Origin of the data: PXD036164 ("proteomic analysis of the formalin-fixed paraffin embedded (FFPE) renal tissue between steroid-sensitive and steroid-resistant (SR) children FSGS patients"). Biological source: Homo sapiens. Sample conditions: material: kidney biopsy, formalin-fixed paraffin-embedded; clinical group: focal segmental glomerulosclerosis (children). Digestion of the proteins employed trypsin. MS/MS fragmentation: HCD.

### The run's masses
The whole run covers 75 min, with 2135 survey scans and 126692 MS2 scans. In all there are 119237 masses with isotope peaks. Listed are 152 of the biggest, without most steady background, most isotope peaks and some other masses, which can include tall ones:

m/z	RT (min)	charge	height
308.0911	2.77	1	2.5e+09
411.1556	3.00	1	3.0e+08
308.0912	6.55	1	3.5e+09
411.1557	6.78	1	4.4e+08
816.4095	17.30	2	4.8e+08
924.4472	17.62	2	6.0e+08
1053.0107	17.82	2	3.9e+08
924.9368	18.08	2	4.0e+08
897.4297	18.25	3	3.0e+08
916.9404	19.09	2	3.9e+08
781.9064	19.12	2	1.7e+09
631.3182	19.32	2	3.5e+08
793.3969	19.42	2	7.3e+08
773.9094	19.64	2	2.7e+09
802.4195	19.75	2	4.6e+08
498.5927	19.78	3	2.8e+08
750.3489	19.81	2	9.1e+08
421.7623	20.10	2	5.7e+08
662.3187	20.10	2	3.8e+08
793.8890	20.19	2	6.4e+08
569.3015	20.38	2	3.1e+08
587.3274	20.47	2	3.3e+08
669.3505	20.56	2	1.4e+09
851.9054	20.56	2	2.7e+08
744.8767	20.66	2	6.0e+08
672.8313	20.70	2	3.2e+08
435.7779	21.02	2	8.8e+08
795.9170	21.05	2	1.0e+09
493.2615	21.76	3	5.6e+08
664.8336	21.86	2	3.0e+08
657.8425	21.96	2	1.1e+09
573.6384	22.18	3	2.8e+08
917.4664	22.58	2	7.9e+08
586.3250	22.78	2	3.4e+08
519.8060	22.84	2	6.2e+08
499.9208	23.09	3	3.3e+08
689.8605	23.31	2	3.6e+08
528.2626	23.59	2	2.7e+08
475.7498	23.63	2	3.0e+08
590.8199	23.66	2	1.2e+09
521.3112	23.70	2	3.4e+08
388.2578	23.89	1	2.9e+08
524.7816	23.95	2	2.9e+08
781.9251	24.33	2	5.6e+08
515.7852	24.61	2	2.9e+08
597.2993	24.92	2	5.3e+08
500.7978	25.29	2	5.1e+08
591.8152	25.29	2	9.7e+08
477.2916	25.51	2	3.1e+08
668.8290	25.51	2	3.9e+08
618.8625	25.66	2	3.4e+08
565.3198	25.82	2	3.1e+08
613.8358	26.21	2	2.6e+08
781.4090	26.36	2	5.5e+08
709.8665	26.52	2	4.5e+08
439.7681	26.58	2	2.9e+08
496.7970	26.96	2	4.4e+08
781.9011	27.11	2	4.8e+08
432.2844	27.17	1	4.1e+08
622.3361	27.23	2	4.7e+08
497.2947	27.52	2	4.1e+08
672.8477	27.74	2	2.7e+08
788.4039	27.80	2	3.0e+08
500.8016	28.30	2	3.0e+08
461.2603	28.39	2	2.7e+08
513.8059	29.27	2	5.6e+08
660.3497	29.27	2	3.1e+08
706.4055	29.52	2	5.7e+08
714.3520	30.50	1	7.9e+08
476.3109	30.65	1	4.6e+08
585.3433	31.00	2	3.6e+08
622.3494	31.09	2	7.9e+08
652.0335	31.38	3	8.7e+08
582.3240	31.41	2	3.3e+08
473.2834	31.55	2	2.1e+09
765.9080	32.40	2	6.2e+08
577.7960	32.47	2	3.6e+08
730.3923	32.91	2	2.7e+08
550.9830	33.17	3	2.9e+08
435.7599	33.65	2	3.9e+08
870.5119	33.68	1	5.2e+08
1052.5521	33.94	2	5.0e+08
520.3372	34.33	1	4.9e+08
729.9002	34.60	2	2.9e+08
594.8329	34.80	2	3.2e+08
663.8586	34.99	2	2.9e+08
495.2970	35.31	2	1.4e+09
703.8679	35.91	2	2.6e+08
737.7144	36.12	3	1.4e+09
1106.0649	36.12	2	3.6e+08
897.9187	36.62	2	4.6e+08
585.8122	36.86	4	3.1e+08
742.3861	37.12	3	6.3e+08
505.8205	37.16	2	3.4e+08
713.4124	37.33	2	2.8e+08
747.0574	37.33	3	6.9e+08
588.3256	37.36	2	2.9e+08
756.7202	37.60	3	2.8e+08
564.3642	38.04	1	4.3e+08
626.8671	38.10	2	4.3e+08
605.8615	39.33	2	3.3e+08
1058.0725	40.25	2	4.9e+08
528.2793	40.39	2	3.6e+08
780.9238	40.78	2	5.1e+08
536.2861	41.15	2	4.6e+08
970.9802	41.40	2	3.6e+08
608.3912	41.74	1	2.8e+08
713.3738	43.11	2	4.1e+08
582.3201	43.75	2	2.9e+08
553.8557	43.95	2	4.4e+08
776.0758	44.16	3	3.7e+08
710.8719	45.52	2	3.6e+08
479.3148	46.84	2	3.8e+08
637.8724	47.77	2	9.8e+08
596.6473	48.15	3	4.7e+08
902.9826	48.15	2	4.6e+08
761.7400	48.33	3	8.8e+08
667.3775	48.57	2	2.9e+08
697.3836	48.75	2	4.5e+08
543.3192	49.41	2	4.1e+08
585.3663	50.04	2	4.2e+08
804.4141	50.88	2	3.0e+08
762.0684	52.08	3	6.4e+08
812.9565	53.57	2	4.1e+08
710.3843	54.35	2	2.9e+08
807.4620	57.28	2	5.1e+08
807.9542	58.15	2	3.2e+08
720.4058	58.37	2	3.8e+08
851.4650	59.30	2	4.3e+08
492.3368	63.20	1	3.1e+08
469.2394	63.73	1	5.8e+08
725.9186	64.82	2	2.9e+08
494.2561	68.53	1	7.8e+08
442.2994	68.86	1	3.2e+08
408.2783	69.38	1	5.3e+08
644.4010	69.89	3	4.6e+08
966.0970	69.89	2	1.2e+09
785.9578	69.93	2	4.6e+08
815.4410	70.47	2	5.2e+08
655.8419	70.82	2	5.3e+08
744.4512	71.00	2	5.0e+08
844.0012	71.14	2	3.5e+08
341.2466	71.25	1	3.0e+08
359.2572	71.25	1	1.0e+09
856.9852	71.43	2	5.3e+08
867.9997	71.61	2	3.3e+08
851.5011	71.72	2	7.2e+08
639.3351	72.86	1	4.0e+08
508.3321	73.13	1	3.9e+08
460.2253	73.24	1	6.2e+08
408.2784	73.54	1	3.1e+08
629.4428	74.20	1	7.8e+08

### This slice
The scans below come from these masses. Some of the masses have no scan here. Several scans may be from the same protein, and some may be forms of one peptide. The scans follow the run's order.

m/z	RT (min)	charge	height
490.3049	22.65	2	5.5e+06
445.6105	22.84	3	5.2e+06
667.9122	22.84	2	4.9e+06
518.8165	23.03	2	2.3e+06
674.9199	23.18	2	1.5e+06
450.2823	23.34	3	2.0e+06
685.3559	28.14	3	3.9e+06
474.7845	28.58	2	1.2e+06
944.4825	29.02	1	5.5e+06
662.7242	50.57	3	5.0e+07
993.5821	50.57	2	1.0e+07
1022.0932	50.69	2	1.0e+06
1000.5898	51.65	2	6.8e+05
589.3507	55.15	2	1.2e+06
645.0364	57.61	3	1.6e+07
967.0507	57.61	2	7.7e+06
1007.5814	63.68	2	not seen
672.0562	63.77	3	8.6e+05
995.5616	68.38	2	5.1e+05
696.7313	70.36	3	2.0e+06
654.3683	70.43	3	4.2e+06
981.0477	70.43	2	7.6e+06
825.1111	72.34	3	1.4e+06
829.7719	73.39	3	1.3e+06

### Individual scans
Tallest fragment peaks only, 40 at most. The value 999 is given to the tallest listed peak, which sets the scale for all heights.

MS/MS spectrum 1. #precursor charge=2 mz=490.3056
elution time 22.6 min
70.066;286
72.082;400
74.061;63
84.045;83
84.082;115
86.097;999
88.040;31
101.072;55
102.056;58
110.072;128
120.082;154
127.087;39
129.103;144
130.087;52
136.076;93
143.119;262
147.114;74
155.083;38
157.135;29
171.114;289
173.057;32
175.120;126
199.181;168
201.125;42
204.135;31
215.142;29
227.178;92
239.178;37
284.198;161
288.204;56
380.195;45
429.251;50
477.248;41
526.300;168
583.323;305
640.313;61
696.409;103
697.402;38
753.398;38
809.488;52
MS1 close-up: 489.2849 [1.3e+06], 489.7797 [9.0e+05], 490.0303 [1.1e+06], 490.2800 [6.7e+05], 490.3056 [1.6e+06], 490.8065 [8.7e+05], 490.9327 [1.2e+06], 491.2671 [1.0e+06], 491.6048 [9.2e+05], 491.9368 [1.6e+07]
Peak annotations:
mz,ion
70.07,imm. P
72.08,imm. V
84.08,imm. K-17
86.10,imm. L/I
127.09,internal GP-28
129.10,y1-18
130.09,y1-17
143.12,a2
147.11,y1
155.08,internal GP
171.11,b2
199.18,internal LL-28
204.14,y2
227.18,internal LL
284.20,b3
380.20,internal PPGAG
429.25,y5
526.30,y6
583.32,y7
696.41,y8
809.49,y9
Top candidate: AVLLGPPGAGK
How sure: 99%
Source protein: Adenylate kinase 2, mitochondrial (AK2, P54819)

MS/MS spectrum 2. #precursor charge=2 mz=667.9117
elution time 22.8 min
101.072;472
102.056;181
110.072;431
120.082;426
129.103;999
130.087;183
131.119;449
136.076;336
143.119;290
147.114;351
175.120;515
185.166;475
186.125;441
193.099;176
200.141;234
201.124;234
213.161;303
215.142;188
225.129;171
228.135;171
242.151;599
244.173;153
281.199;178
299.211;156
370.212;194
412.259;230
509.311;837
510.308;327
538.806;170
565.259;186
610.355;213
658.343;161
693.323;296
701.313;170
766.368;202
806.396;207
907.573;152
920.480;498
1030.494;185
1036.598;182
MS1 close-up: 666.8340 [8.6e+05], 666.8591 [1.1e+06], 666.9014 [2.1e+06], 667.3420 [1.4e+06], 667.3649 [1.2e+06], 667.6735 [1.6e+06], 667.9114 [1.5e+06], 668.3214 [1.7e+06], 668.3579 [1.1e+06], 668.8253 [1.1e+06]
Peak annotations:
mz,ion
102.06,imm. E
129.10,y1-18
130.09,y1-17
147.11,y1
186.13,b2
200.14,y2-18
201.12,y2-17
281.20,b3-18
299.21,b3
412.26,y4
509.31,y5
610.36,y6
907.57,y9
1036.60,y10
Top candidate: GKLEAIITPPPAK
How sure: 99%
Source protein: Core histone macro-H2A.1 (MACROH2A1, O75367)

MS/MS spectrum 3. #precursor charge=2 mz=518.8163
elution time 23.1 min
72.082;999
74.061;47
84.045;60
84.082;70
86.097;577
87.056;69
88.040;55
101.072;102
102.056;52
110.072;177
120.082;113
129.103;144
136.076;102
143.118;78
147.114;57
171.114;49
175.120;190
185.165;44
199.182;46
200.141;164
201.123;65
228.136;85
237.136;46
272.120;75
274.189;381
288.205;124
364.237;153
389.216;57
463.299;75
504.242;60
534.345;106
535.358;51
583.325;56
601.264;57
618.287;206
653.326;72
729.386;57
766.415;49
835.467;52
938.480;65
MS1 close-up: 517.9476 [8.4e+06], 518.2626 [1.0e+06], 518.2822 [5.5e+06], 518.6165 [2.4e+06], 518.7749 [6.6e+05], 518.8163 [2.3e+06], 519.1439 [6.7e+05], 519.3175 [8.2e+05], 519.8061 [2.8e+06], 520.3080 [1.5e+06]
Peak annotations: -
Top candidate: not identified

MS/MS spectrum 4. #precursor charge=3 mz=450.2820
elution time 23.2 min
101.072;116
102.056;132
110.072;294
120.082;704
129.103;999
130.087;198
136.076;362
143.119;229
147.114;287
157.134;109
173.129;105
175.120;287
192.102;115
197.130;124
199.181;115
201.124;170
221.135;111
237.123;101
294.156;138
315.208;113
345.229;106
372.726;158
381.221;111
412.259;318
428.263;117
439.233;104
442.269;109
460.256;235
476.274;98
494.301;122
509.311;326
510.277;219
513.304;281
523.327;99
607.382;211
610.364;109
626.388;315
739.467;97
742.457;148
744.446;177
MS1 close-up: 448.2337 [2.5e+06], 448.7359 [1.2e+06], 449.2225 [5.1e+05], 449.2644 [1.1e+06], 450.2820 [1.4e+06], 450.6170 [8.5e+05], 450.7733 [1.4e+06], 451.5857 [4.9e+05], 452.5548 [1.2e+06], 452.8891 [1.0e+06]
Relative to scan 2, this peptide measures about 14.02 Da heavier. The peaks in common include that scan's y1, y4, y5 and y6.
Peak annotations:
mz,ion
102.06,imm. E
129.10,y1-18
130.09,y1-17
147.11,y1
201.12,y2-17
315.21,y3
412.26,y4
442.27,b4
509.31,y5
513.30,b5
610.36,y6
626.39,b6
739.47,b7
Top candidate: GK[Methyl]LEAIITPPPAK
How sure: 65%
Close rivals: GKLE[Methyl]AIITPPPAK - 25%; something unlisted - 10%
Positional isomers that this scan does not fully resolve.
Source protein: Core histone macro-H2A.1 (MACROH2A1, O75367)

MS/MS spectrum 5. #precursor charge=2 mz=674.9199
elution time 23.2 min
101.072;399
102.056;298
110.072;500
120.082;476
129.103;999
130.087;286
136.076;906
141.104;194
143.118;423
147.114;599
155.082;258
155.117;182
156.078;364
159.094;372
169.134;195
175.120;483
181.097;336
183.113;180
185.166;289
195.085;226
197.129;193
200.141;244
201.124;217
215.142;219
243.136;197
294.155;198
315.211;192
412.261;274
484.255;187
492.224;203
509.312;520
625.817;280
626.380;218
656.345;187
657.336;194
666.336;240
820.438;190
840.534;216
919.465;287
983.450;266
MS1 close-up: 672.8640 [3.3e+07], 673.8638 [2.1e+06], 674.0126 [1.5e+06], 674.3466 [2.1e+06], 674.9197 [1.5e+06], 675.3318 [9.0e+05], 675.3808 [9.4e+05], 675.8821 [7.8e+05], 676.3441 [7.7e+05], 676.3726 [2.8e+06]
Peak annotations:
mz,ion
102.06,imm. E
129.10,y1-18
130.09,y1-17
147.11,y1
183.11,b2-17
200.14,b2
201.12,y2-17
315.21,y3
412.26,y4
509.31,y5
626.38,b6
840.53,b8
Top candidate: GK[Methyl]LEAIITPPPAK
How sure: 40%
Close rivals: something unlisted - 60%
Source protein: Core histone macro-H2A.1 (MACROH2A1, O75367), if the peptide is right

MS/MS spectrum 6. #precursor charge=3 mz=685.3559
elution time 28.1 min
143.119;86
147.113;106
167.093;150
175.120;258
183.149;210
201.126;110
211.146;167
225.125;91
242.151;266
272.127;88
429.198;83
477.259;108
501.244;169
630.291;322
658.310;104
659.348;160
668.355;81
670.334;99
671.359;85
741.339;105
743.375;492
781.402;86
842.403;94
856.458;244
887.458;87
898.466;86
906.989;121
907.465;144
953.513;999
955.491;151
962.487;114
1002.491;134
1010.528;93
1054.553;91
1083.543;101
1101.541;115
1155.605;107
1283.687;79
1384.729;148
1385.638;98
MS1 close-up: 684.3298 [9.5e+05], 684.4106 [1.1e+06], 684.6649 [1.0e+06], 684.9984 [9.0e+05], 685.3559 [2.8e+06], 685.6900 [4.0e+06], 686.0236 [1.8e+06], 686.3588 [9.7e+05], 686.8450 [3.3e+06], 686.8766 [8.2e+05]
Peak annotations:
mz,ion
175.12,y1
183.15,internal PL-28
211.15,internal PL
225.13,b2-17
242.15,b2
477.26,y7^2+
501.24,y3
630.29,y4
670.33,b5
743.38,y5
856.46,y6
953.51,y7
1054.55,y8
1083.54,b9-18
1101.54,b9
1155.61,y9
1283.69,y10
1384.73,y11
Top candidate: LQAYH[Carbamidomethyl]TQTTPLIEYYR
How sure: 70%
Close rivals: something unlisted - 30%
Source protein: Adenylate kinase 2, mitochondrial (AK2, P54819), if the peptide is right

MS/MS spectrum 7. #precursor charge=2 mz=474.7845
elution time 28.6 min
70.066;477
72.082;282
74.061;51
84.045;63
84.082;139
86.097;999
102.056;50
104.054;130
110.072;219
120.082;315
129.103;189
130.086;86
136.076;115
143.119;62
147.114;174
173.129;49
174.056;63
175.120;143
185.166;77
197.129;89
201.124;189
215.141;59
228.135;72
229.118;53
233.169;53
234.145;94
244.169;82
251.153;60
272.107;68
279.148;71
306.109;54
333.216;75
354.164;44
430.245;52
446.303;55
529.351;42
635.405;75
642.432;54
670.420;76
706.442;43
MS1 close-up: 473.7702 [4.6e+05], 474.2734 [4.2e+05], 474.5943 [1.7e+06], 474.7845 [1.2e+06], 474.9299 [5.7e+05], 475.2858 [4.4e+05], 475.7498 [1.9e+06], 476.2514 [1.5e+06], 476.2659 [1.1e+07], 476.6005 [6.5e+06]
Peak annotations: -
Top candidate: unidentified

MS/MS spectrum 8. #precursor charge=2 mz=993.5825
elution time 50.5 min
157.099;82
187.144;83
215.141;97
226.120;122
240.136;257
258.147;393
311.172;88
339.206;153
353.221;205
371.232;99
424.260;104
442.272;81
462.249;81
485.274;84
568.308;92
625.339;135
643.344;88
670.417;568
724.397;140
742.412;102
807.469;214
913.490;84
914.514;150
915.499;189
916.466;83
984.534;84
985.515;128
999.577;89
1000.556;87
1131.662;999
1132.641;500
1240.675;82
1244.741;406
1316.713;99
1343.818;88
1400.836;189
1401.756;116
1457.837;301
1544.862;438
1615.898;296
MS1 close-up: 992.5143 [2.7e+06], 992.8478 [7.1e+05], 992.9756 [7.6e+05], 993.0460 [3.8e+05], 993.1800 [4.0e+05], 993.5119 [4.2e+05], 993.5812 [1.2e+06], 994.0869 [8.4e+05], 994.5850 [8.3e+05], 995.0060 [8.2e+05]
Peak annotations:
mz,ion
157.10,b2
187.14,internal TI-28
215.14,internal TI
240.14,b3-18
258.15,b3
353.22,b4-18
371.23,b4
424.26,b5-18
442.27,b5
462.25,internal PNIH
568.31,b7-18
625.34,b8-18
643.34,b8
670.42,y6
724.40,b9-18
742.41,b9
807.47,y7
1131.66,y10
1244.74,y11
1316.71,b14
1343.82,y12
1400.84,y13
1457.84,y14
1544.86,y15
1615.90,y16
Top candidate: GVTIASGGVLPNIHPELLAK
How sure: 99%
Source protein: Core histone macro-H2A.1 (MACROH2A1, O75367)

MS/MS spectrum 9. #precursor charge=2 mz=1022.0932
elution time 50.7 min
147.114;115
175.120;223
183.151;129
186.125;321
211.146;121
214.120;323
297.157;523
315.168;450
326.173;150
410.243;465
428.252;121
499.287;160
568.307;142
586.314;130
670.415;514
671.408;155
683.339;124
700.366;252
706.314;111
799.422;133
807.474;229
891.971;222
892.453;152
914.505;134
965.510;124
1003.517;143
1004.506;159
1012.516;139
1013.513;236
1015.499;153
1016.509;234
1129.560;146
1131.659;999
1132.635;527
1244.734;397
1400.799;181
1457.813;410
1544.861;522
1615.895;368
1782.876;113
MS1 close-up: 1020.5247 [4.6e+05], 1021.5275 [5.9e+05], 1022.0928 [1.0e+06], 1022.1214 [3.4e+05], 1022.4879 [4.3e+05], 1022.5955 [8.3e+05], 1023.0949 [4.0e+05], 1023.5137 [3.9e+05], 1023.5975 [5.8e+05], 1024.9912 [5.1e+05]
Against scan 8, this peptide measures about 57.02 Da heavier. The peaks in common include that scan's y6, y7, y10, y11, y15 and y16. Shifted by that mass: that scan's b2 to 214.12, b3 to 315.17, b4 to 428.25, b5 to 499.29, b8 to 700.37.
Peak annotations:
mz,ion
147.11,y1
183.15,internal LP-28
186.13,a2
211.15,internal LP
214.12,b2
297.16,b3-18
315.17,b3
410.24,b4-18
428.25,b4
499.29,b5
568.31,b6-18
586.31,b6
670.42,y6
700.37,b8
799.42,b9
807.47,y7
1131.66,y10
1244.73,y11
1400.80,y13
1544.86,y15
1615.90,y16
Top candidate: [Carbamidomethyl]-GVTIASGGVLPNIHPELLAK
How sure: 75%
Close rivals: something unlisted - 25%
Source protein: Core histone macro-H2A.1 (MACROH2A1, O75367), if the peptide is right

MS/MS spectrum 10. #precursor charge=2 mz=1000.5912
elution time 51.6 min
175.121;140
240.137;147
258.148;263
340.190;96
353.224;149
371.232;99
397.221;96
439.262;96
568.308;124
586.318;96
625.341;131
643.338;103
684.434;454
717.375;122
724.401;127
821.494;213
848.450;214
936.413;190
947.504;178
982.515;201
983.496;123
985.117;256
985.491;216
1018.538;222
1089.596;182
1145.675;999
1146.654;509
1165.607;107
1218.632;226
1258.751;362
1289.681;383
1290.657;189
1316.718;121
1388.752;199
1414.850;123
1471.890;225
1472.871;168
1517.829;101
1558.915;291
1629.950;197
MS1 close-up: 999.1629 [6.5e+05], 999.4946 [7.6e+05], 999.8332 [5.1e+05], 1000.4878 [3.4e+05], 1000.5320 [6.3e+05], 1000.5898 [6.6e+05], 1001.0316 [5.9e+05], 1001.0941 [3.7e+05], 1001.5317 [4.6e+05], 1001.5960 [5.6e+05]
Relative to scan 8, this peptide measures about 14.02 Da heavier. The peaks in common include scan 8's b3, b4, b8 and b14. Moved by the same mass: that scan's y6 to 684.43, y7 to 821.49, y10 to 1145.68, y11 to 1258.75, y13 to 1414.85.
Peak annotations:
mz,ion
240.14,b3-18
258.15,b3
353.22,b4-18
371.23,b4
568.31,b7-18
586.32,b7
625.34,b8-18
643.34,b8
684.43,y6
724.40,b9-18
821.49,y7
1145.68,y10
1258.75,y11
1316.72,b14
1414.85,y13
1471.89,y14
1558.92,y15
1629.95,y16
Top candidate: GVTIASGGVLPNIHPE[Methyl]LLAK
How sure: 65%
Close rivals: GVTIASGGVLPNIHPELLAK[Methyl] - 15%; something unlisted - 20%
Positional isomers that this scan does not fully resolve.
Source protein: Core histone macro-H2A.1 (MACROH2A1, O75367)

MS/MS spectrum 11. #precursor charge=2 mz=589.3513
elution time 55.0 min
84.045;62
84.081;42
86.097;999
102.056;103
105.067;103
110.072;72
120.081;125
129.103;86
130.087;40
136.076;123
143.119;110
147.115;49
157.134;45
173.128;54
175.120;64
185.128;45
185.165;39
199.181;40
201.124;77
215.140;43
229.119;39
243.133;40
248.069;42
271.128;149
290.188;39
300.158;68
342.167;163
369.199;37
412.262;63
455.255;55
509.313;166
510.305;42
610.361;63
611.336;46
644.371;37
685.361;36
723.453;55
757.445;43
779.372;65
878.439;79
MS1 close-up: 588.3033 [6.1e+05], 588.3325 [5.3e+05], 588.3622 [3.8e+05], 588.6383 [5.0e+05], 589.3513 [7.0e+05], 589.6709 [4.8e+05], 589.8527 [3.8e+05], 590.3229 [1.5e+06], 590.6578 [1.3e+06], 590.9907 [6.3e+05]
Relative to scan 2, this peptide measures about 157.12 Da lighter. The peaks in common include that scan's y1, y4, y5 and y6.
Peak annotations:
mz,ion
84.05,imm. E-18
84.08,imm. K-17
86.10,imm. L/I
102.06,imm. E
129.10,y1-18
130.09,y1-17
147.12,y1
157.13,internal AI-28
185.13,internal AI
201.12,y2-17
215.14,internal IT
243.13,a2
271.13,b2
342.17,b3
412.26,y4
455.26,b4
509.31,y5
510.31,y10-17^2+
610.36,y6
723.45,y7
Top candidate: [Formyl]-LEAIITPPPAK
How sure: 90%
Source protein: Core histone macro-H2A.1 (MACROH2A1, O75367)

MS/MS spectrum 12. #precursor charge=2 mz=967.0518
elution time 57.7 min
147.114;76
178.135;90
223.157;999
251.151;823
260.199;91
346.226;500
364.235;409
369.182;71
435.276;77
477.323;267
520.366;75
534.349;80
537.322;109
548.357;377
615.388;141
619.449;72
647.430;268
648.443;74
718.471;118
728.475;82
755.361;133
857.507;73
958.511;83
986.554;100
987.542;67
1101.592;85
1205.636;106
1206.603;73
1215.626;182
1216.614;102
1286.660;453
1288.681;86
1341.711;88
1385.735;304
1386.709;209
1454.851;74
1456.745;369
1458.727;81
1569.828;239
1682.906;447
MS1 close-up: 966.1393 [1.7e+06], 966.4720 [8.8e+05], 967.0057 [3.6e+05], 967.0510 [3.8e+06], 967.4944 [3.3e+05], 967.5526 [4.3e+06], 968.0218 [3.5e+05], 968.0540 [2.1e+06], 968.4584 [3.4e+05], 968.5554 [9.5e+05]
Peak annotations:
mz,ion
147.11,y1
223.16,a2
251.15,b2
260.20,y2
346.23,b3-18
364.24,b3
477.32,b4
520.37,a5
548.36,b5
615.39,y5
647.43,b6
718.47,b7
728.48,y6
857.51,y7
958.51,precursor-17^2+
986.55,y8
1101.59,y9
1205.64,b11
1215.63,y10
1286.66,y11
1385.74,y12
1456.75,y13
1569.83,y14
1682.91,y15
Top candidate: HILLAVANDEELNQLLK
How sure: 99%
Source protein: Core histone macro-H2A.1 (MACROH2A1, O75367) (or a close relative)

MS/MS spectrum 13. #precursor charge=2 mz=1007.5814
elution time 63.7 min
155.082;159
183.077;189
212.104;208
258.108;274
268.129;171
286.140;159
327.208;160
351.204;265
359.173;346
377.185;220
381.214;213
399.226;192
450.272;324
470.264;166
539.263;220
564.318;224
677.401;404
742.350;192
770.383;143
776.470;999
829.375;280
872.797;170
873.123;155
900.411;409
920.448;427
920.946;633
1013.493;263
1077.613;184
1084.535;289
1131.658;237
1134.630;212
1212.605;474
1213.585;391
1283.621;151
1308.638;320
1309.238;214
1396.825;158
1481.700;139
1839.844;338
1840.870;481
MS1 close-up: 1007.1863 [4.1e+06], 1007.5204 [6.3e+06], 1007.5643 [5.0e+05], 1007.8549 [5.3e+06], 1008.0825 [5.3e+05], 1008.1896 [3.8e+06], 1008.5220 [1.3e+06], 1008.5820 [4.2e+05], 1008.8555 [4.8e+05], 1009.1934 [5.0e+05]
Peak annotations:
mz,ion
268.13,b3-18
286.14,b3
381.21,b4-18
399.23,b4
470.26,b5
1131.66,y10
Top candidate: [Formyl]-GVTIASGGVLPNIHPELLAK
How sure: 40%
Close rivals: something unlisted - 60%
Source protein: Core histone macro-H2A.1 (MACROH2A1, O75367), if the peptide is right

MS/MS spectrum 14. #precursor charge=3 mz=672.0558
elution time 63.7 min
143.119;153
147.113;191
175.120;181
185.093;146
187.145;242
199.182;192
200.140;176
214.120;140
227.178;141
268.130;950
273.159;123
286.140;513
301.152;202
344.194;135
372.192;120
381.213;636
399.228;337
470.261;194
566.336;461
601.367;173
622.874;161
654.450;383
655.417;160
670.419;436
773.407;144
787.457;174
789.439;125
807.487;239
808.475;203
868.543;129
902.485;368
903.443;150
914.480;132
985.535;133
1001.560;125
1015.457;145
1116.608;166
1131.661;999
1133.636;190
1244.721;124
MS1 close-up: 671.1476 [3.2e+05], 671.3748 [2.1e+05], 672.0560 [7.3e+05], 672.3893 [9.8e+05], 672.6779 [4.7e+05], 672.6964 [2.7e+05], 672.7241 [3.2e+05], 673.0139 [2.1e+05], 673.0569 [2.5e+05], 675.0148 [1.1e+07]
Peak annotations:
mz,ion
147.11,y1
185.09,b2
199.18,internal LL-28
200.14,y2-18
214.12,internal GGV
227.18,internal LL
268.13,b3-18
286.14,b3
301.15,internal SGGV
381.21,b4-18
399.23,b4
470.26,b5
566.34,y10^2+
622.87,y11^2+
670.42,y6
807.49,y7
808.48,y16^2+
1131.66,y10
1244.72,y11
Top candidate: [Formyl]-GVTIASGGVLPNIHPELLAK
How sure: 40%
Close rivals: something unlisted - 60%
Source protein: Core histone macro-H2A.1 (MACROH2A1, O75367), if the peptide is right

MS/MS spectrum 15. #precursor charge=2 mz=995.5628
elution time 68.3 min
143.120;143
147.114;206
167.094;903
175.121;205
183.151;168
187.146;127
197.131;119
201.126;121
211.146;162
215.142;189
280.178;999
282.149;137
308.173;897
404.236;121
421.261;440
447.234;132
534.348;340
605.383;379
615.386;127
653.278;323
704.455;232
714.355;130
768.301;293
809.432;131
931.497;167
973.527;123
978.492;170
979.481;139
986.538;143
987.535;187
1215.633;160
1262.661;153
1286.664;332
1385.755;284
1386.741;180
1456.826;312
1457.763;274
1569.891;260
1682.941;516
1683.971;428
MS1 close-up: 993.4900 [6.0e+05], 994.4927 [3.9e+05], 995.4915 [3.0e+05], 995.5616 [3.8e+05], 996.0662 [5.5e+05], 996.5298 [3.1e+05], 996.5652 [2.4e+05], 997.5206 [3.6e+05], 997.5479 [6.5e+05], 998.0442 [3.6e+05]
Against scan 12, the neutral mass is about 57.02 Da heavier. Shared peaks include scan 12's y1, y5, y8, y10, y11, y12 and y15. Moved by the same mass: that scan's b2 to 308.17, b3 to 421.26, b4 to 534.35, b5 to 605.38, b6 to 704.46.
Peak annotations:
mz,ion
147.11,y1
167.09,a1
280.18,a2
308.17,b2
421.26,b3
534.35,b4
605.38,b5
615.39,y5
704.46,b6
809.43,b14^2+
986.54,y8
987.54,b9-17
1215.63,y10
1262.66,b11
1286.66,y11
1385.76,y12
1569.89,y14
1682.94,y15
Top candidate: H[Carbamidomethyl]ILLAVANDEELNQLLK
How sure: 50%
Close rivals: [Carbamidomethyl]-HILLAVANDEELNQLLK - 20%; something unlisted - 30%
Positional isomers that this scan does not fully resolve.
Source protein: Core histone macro-H2A.1 (MACROH2A1, O75367) (or a close relative), if the peptide is right

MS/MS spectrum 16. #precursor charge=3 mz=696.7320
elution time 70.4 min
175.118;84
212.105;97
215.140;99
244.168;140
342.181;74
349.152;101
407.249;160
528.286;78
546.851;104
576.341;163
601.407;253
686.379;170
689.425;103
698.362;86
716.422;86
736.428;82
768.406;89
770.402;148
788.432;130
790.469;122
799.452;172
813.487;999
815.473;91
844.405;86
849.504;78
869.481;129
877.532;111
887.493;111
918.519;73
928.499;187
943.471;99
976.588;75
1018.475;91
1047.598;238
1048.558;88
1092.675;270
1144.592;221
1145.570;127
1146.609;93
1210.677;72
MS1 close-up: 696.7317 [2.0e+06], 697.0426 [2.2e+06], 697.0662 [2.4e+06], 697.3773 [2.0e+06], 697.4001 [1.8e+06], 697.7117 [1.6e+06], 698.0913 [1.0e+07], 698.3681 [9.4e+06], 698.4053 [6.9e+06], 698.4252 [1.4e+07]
Peak annotations:
mz,ion
175.12,y1
244.17,a2
407.25,y7^2+
601.41,y5
686.38,b6
716.42,y6
799.45,b7
813.49,y7
928.50,b8
1144.59,b10-18
1145.57,b10-17
Top candidate: EK[Methyl]LDSVIEFSIPDSLLIR
How sure: 25%
Close rivals: E[Methyl]KLDSVIEFSIPDSLLIR - 10%; EKLD[Methyl]SVIEFSIPDSLLIR - 5%; something unlisted - 60%
Positional isomers that this scan does not fully resolve.
Source protein: Adenylate kinase 2, mitochondrial (AK2, P54819), if the peptide is right

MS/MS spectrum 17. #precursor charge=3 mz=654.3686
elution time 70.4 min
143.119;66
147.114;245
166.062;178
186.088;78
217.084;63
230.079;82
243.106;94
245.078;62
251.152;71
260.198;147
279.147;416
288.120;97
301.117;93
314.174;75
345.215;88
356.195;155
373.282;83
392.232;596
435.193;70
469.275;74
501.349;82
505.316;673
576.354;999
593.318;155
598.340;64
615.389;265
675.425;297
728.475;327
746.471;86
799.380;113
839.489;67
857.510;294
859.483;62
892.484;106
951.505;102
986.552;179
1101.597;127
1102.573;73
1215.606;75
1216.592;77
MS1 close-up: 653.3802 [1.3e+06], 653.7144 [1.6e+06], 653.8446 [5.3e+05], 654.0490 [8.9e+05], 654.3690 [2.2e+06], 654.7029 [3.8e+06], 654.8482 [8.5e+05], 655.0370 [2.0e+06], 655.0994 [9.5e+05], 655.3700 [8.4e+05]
Relative to scan 12, this peptide measures about 27.99 Da heavier. The peaks in common include that scan's y1, y2, y5, y6, y7, y8, y9 and y10. Shifted by that mass: scan 12's b2 to 279.15, b3 to 392.23, b4 to 505.32, b5 to 576.35, b6 to 675.43.
Peak annotations:
mz,ion
147.11,y1
166.06,b1
186.09,internal AN
217.08,internal DE-28
230.08,internal ND
245.08,internal DE
251.15,a2
260.20,y2
279.15,b2
301.12,internal AND
356.20,internal LNQ
373.28,y3
392.23,b3
501.35,y4
505.32,b4
576.35,b5
615.39,y5
675.43,b6
728.48,y6
746.47,b7
839.49,y7-18
857.51,y7
986.55,y8
1101.60,y9
1215.61,y10
1216.59,b11-17
Top candidate: [Formyl]-HILLAVANDEELNQLLK
How sure: 90%
Source protein: Core histone macro-H2A.1 (MACROH2A1, O75367) (or a close relative)

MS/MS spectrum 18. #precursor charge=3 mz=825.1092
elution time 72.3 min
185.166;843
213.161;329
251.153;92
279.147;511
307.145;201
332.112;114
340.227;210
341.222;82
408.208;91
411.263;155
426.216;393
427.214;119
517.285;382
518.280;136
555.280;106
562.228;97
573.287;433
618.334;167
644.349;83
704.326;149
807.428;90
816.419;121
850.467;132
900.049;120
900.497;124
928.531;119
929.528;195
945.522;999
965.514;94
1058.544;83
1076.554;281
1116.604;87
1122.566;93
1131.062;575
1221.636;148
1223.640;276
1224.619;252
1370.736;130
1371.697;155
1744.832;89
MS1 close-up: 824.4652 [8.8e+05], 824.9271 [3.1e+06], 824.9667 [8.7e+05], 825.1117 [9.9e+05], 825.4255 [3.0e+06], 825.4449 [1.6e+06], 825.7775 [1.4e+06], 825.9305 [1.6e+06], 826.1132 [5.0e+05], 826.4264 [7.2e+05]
Peak annotations:
mz,ion
185.17,a2
213.16,b2
307.15,y2
332.11,internal SDE
517.29,y4
618.33,y5
807.43,b14^2+
850.47,y14^2+
965.51,y16^2+
1116.60,y9
1122.57,y19-17^2+
1131.06,y19^2+
Top candidate: LVSDEMVVELIEK[Methyl]NLETPLC[Carbamidomethyl]K
How sure: 30%
Close rivals: something unlisted - 70%
Source protein: Adenylate kinase 2, mitochondrial (AK2, P54819), if the peptide is right

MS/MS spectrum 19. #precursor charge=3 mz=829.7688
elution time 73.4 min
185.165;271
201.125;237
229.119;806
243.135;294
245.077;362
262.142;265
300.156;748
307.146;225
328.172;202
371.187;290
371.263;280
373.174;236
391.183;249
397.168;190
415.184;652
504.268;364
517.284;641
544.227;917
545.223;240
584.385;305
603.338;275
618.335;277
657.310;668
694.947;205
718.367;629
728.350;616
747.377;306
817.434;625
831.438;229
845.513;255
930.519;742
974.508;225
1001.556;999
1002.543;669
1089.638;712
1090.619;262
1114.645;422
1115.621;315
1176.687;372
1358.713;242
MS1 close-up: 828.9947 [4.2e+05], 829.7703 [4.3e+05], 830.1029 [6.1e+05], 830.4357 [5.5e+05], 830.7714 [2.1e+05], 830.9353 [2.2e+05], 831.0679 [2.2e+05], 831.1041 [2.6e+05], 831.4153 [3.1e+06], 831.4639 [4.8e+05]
Peak annotations:
mz,ion
307.15,y2
517.28,y4
618.34,y5
747.38,y6
974.51,y8
Top candidate: [Formyl]-LVSDEMVVELIEKNLETPLC[Carbamidomethyl]K
How sure: 40%
Close rivals: something unlisted - 60%
Source protein: Adenylate kinase 2, mitochondrial (AK2, P54819), if the peptide is right

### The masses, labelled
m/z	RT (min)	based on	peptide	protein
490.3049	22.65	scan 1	AVLLGPPGAGK	AK2
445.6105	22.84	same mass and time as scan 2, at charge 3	GKLEAIITPPPAK	MACROH2A1
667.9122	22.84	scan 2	GKLEAIITPPPAK	MACROH2A1
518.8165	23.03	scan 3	unlabelled	-
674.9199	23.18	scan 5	GK[Methyl]LEAIITPPPAK (only a guess)	MACROH2A1, if the peptide is right
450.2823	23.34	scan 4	GK[Methyl]LEAIITPPPAK (site uncertain)	MACROH2A1
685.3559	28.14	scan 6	LQAYH[Carbamidomethyl]TQTTPLIEYYR (uncertain)	AK2, if the peptide is right
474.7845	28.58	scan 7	unlabelled	-
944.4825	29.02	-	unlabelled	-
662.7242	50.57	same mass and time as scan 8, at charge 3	GVTIASGGVLPNIHPELLAK	MACROH2A1
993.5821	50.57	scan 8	GVTIASGGVLPNIHPELLAK	MACROH2A1
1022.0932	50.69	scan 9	[Carbamidomethyl]-GVTIASGGVLPNIHPELLAK (uncertain)	MACROH2A1, if the peptide is right
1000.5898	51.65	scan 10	GVTIASGGVLPNIHPE[Methyl]LLAK (site uncertain)	MACROH2A1
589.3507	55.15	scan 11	[Formyl]-LEAIITPPPAK	MACROH2A1
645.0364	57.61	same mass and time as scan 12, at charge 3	HILLAVANDEELNQLLK	MACROH2A1 (or a close relative)
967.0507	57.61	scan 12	HILLAVANDEELNQLLK	MACROH2A1 (or a close relative)
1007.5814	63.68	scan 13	[Formyl]-GVTIASGGVLPNIHPELLAK (only a guess)	MACROH2A1, if the peptide is right
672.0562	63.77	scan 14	[Formyl]-GVTIASGGVLPNIHPELLAK (only a guess)	MACROH2A1, if the peptide is right
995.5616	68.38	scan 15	H[Carbamidomethyl]ILLAVANDEELNQLLK (uncertain)	MACROH2A1 (or a close relative), if the peptide is right
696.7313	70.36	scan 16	EK[Methyl]LDSVIEFSIPDSLLIR (only a guess)	AK2, if the peptide is right
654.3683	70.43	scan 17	[Formyl]-HILLAVANDEELNQLLK	MACROH2A1 (or a close relative)
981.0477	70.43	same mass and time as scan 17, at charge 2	[Formyl]-HILLAVANDEELNQLLK	MACROH2A1 (or a close relative)
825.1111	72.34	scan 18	LVSDEMVVELIEK[Methyl]NLETPLC[Carbamidomethyl]K (only a guess)	AK2, if the peptide is right
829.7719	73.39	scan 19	[Formyl]-LVSDEMVVELIEKNLETPLC[Carbamidomethyl]K (only a guess)	AK2, if the peptide is right

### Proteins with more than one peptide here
- Scans 2, 4, 8, 10, 11, 12 and 17: 4 peptides of Core histone macro-H2A.1 (MACROH2A1, O75367). These scans cover residues 80-116 and 122-134 of its 369 residues. 1 of the peptides could also come from a close relative. Scans 5, 9, 13, 14 and 15 may belong here too.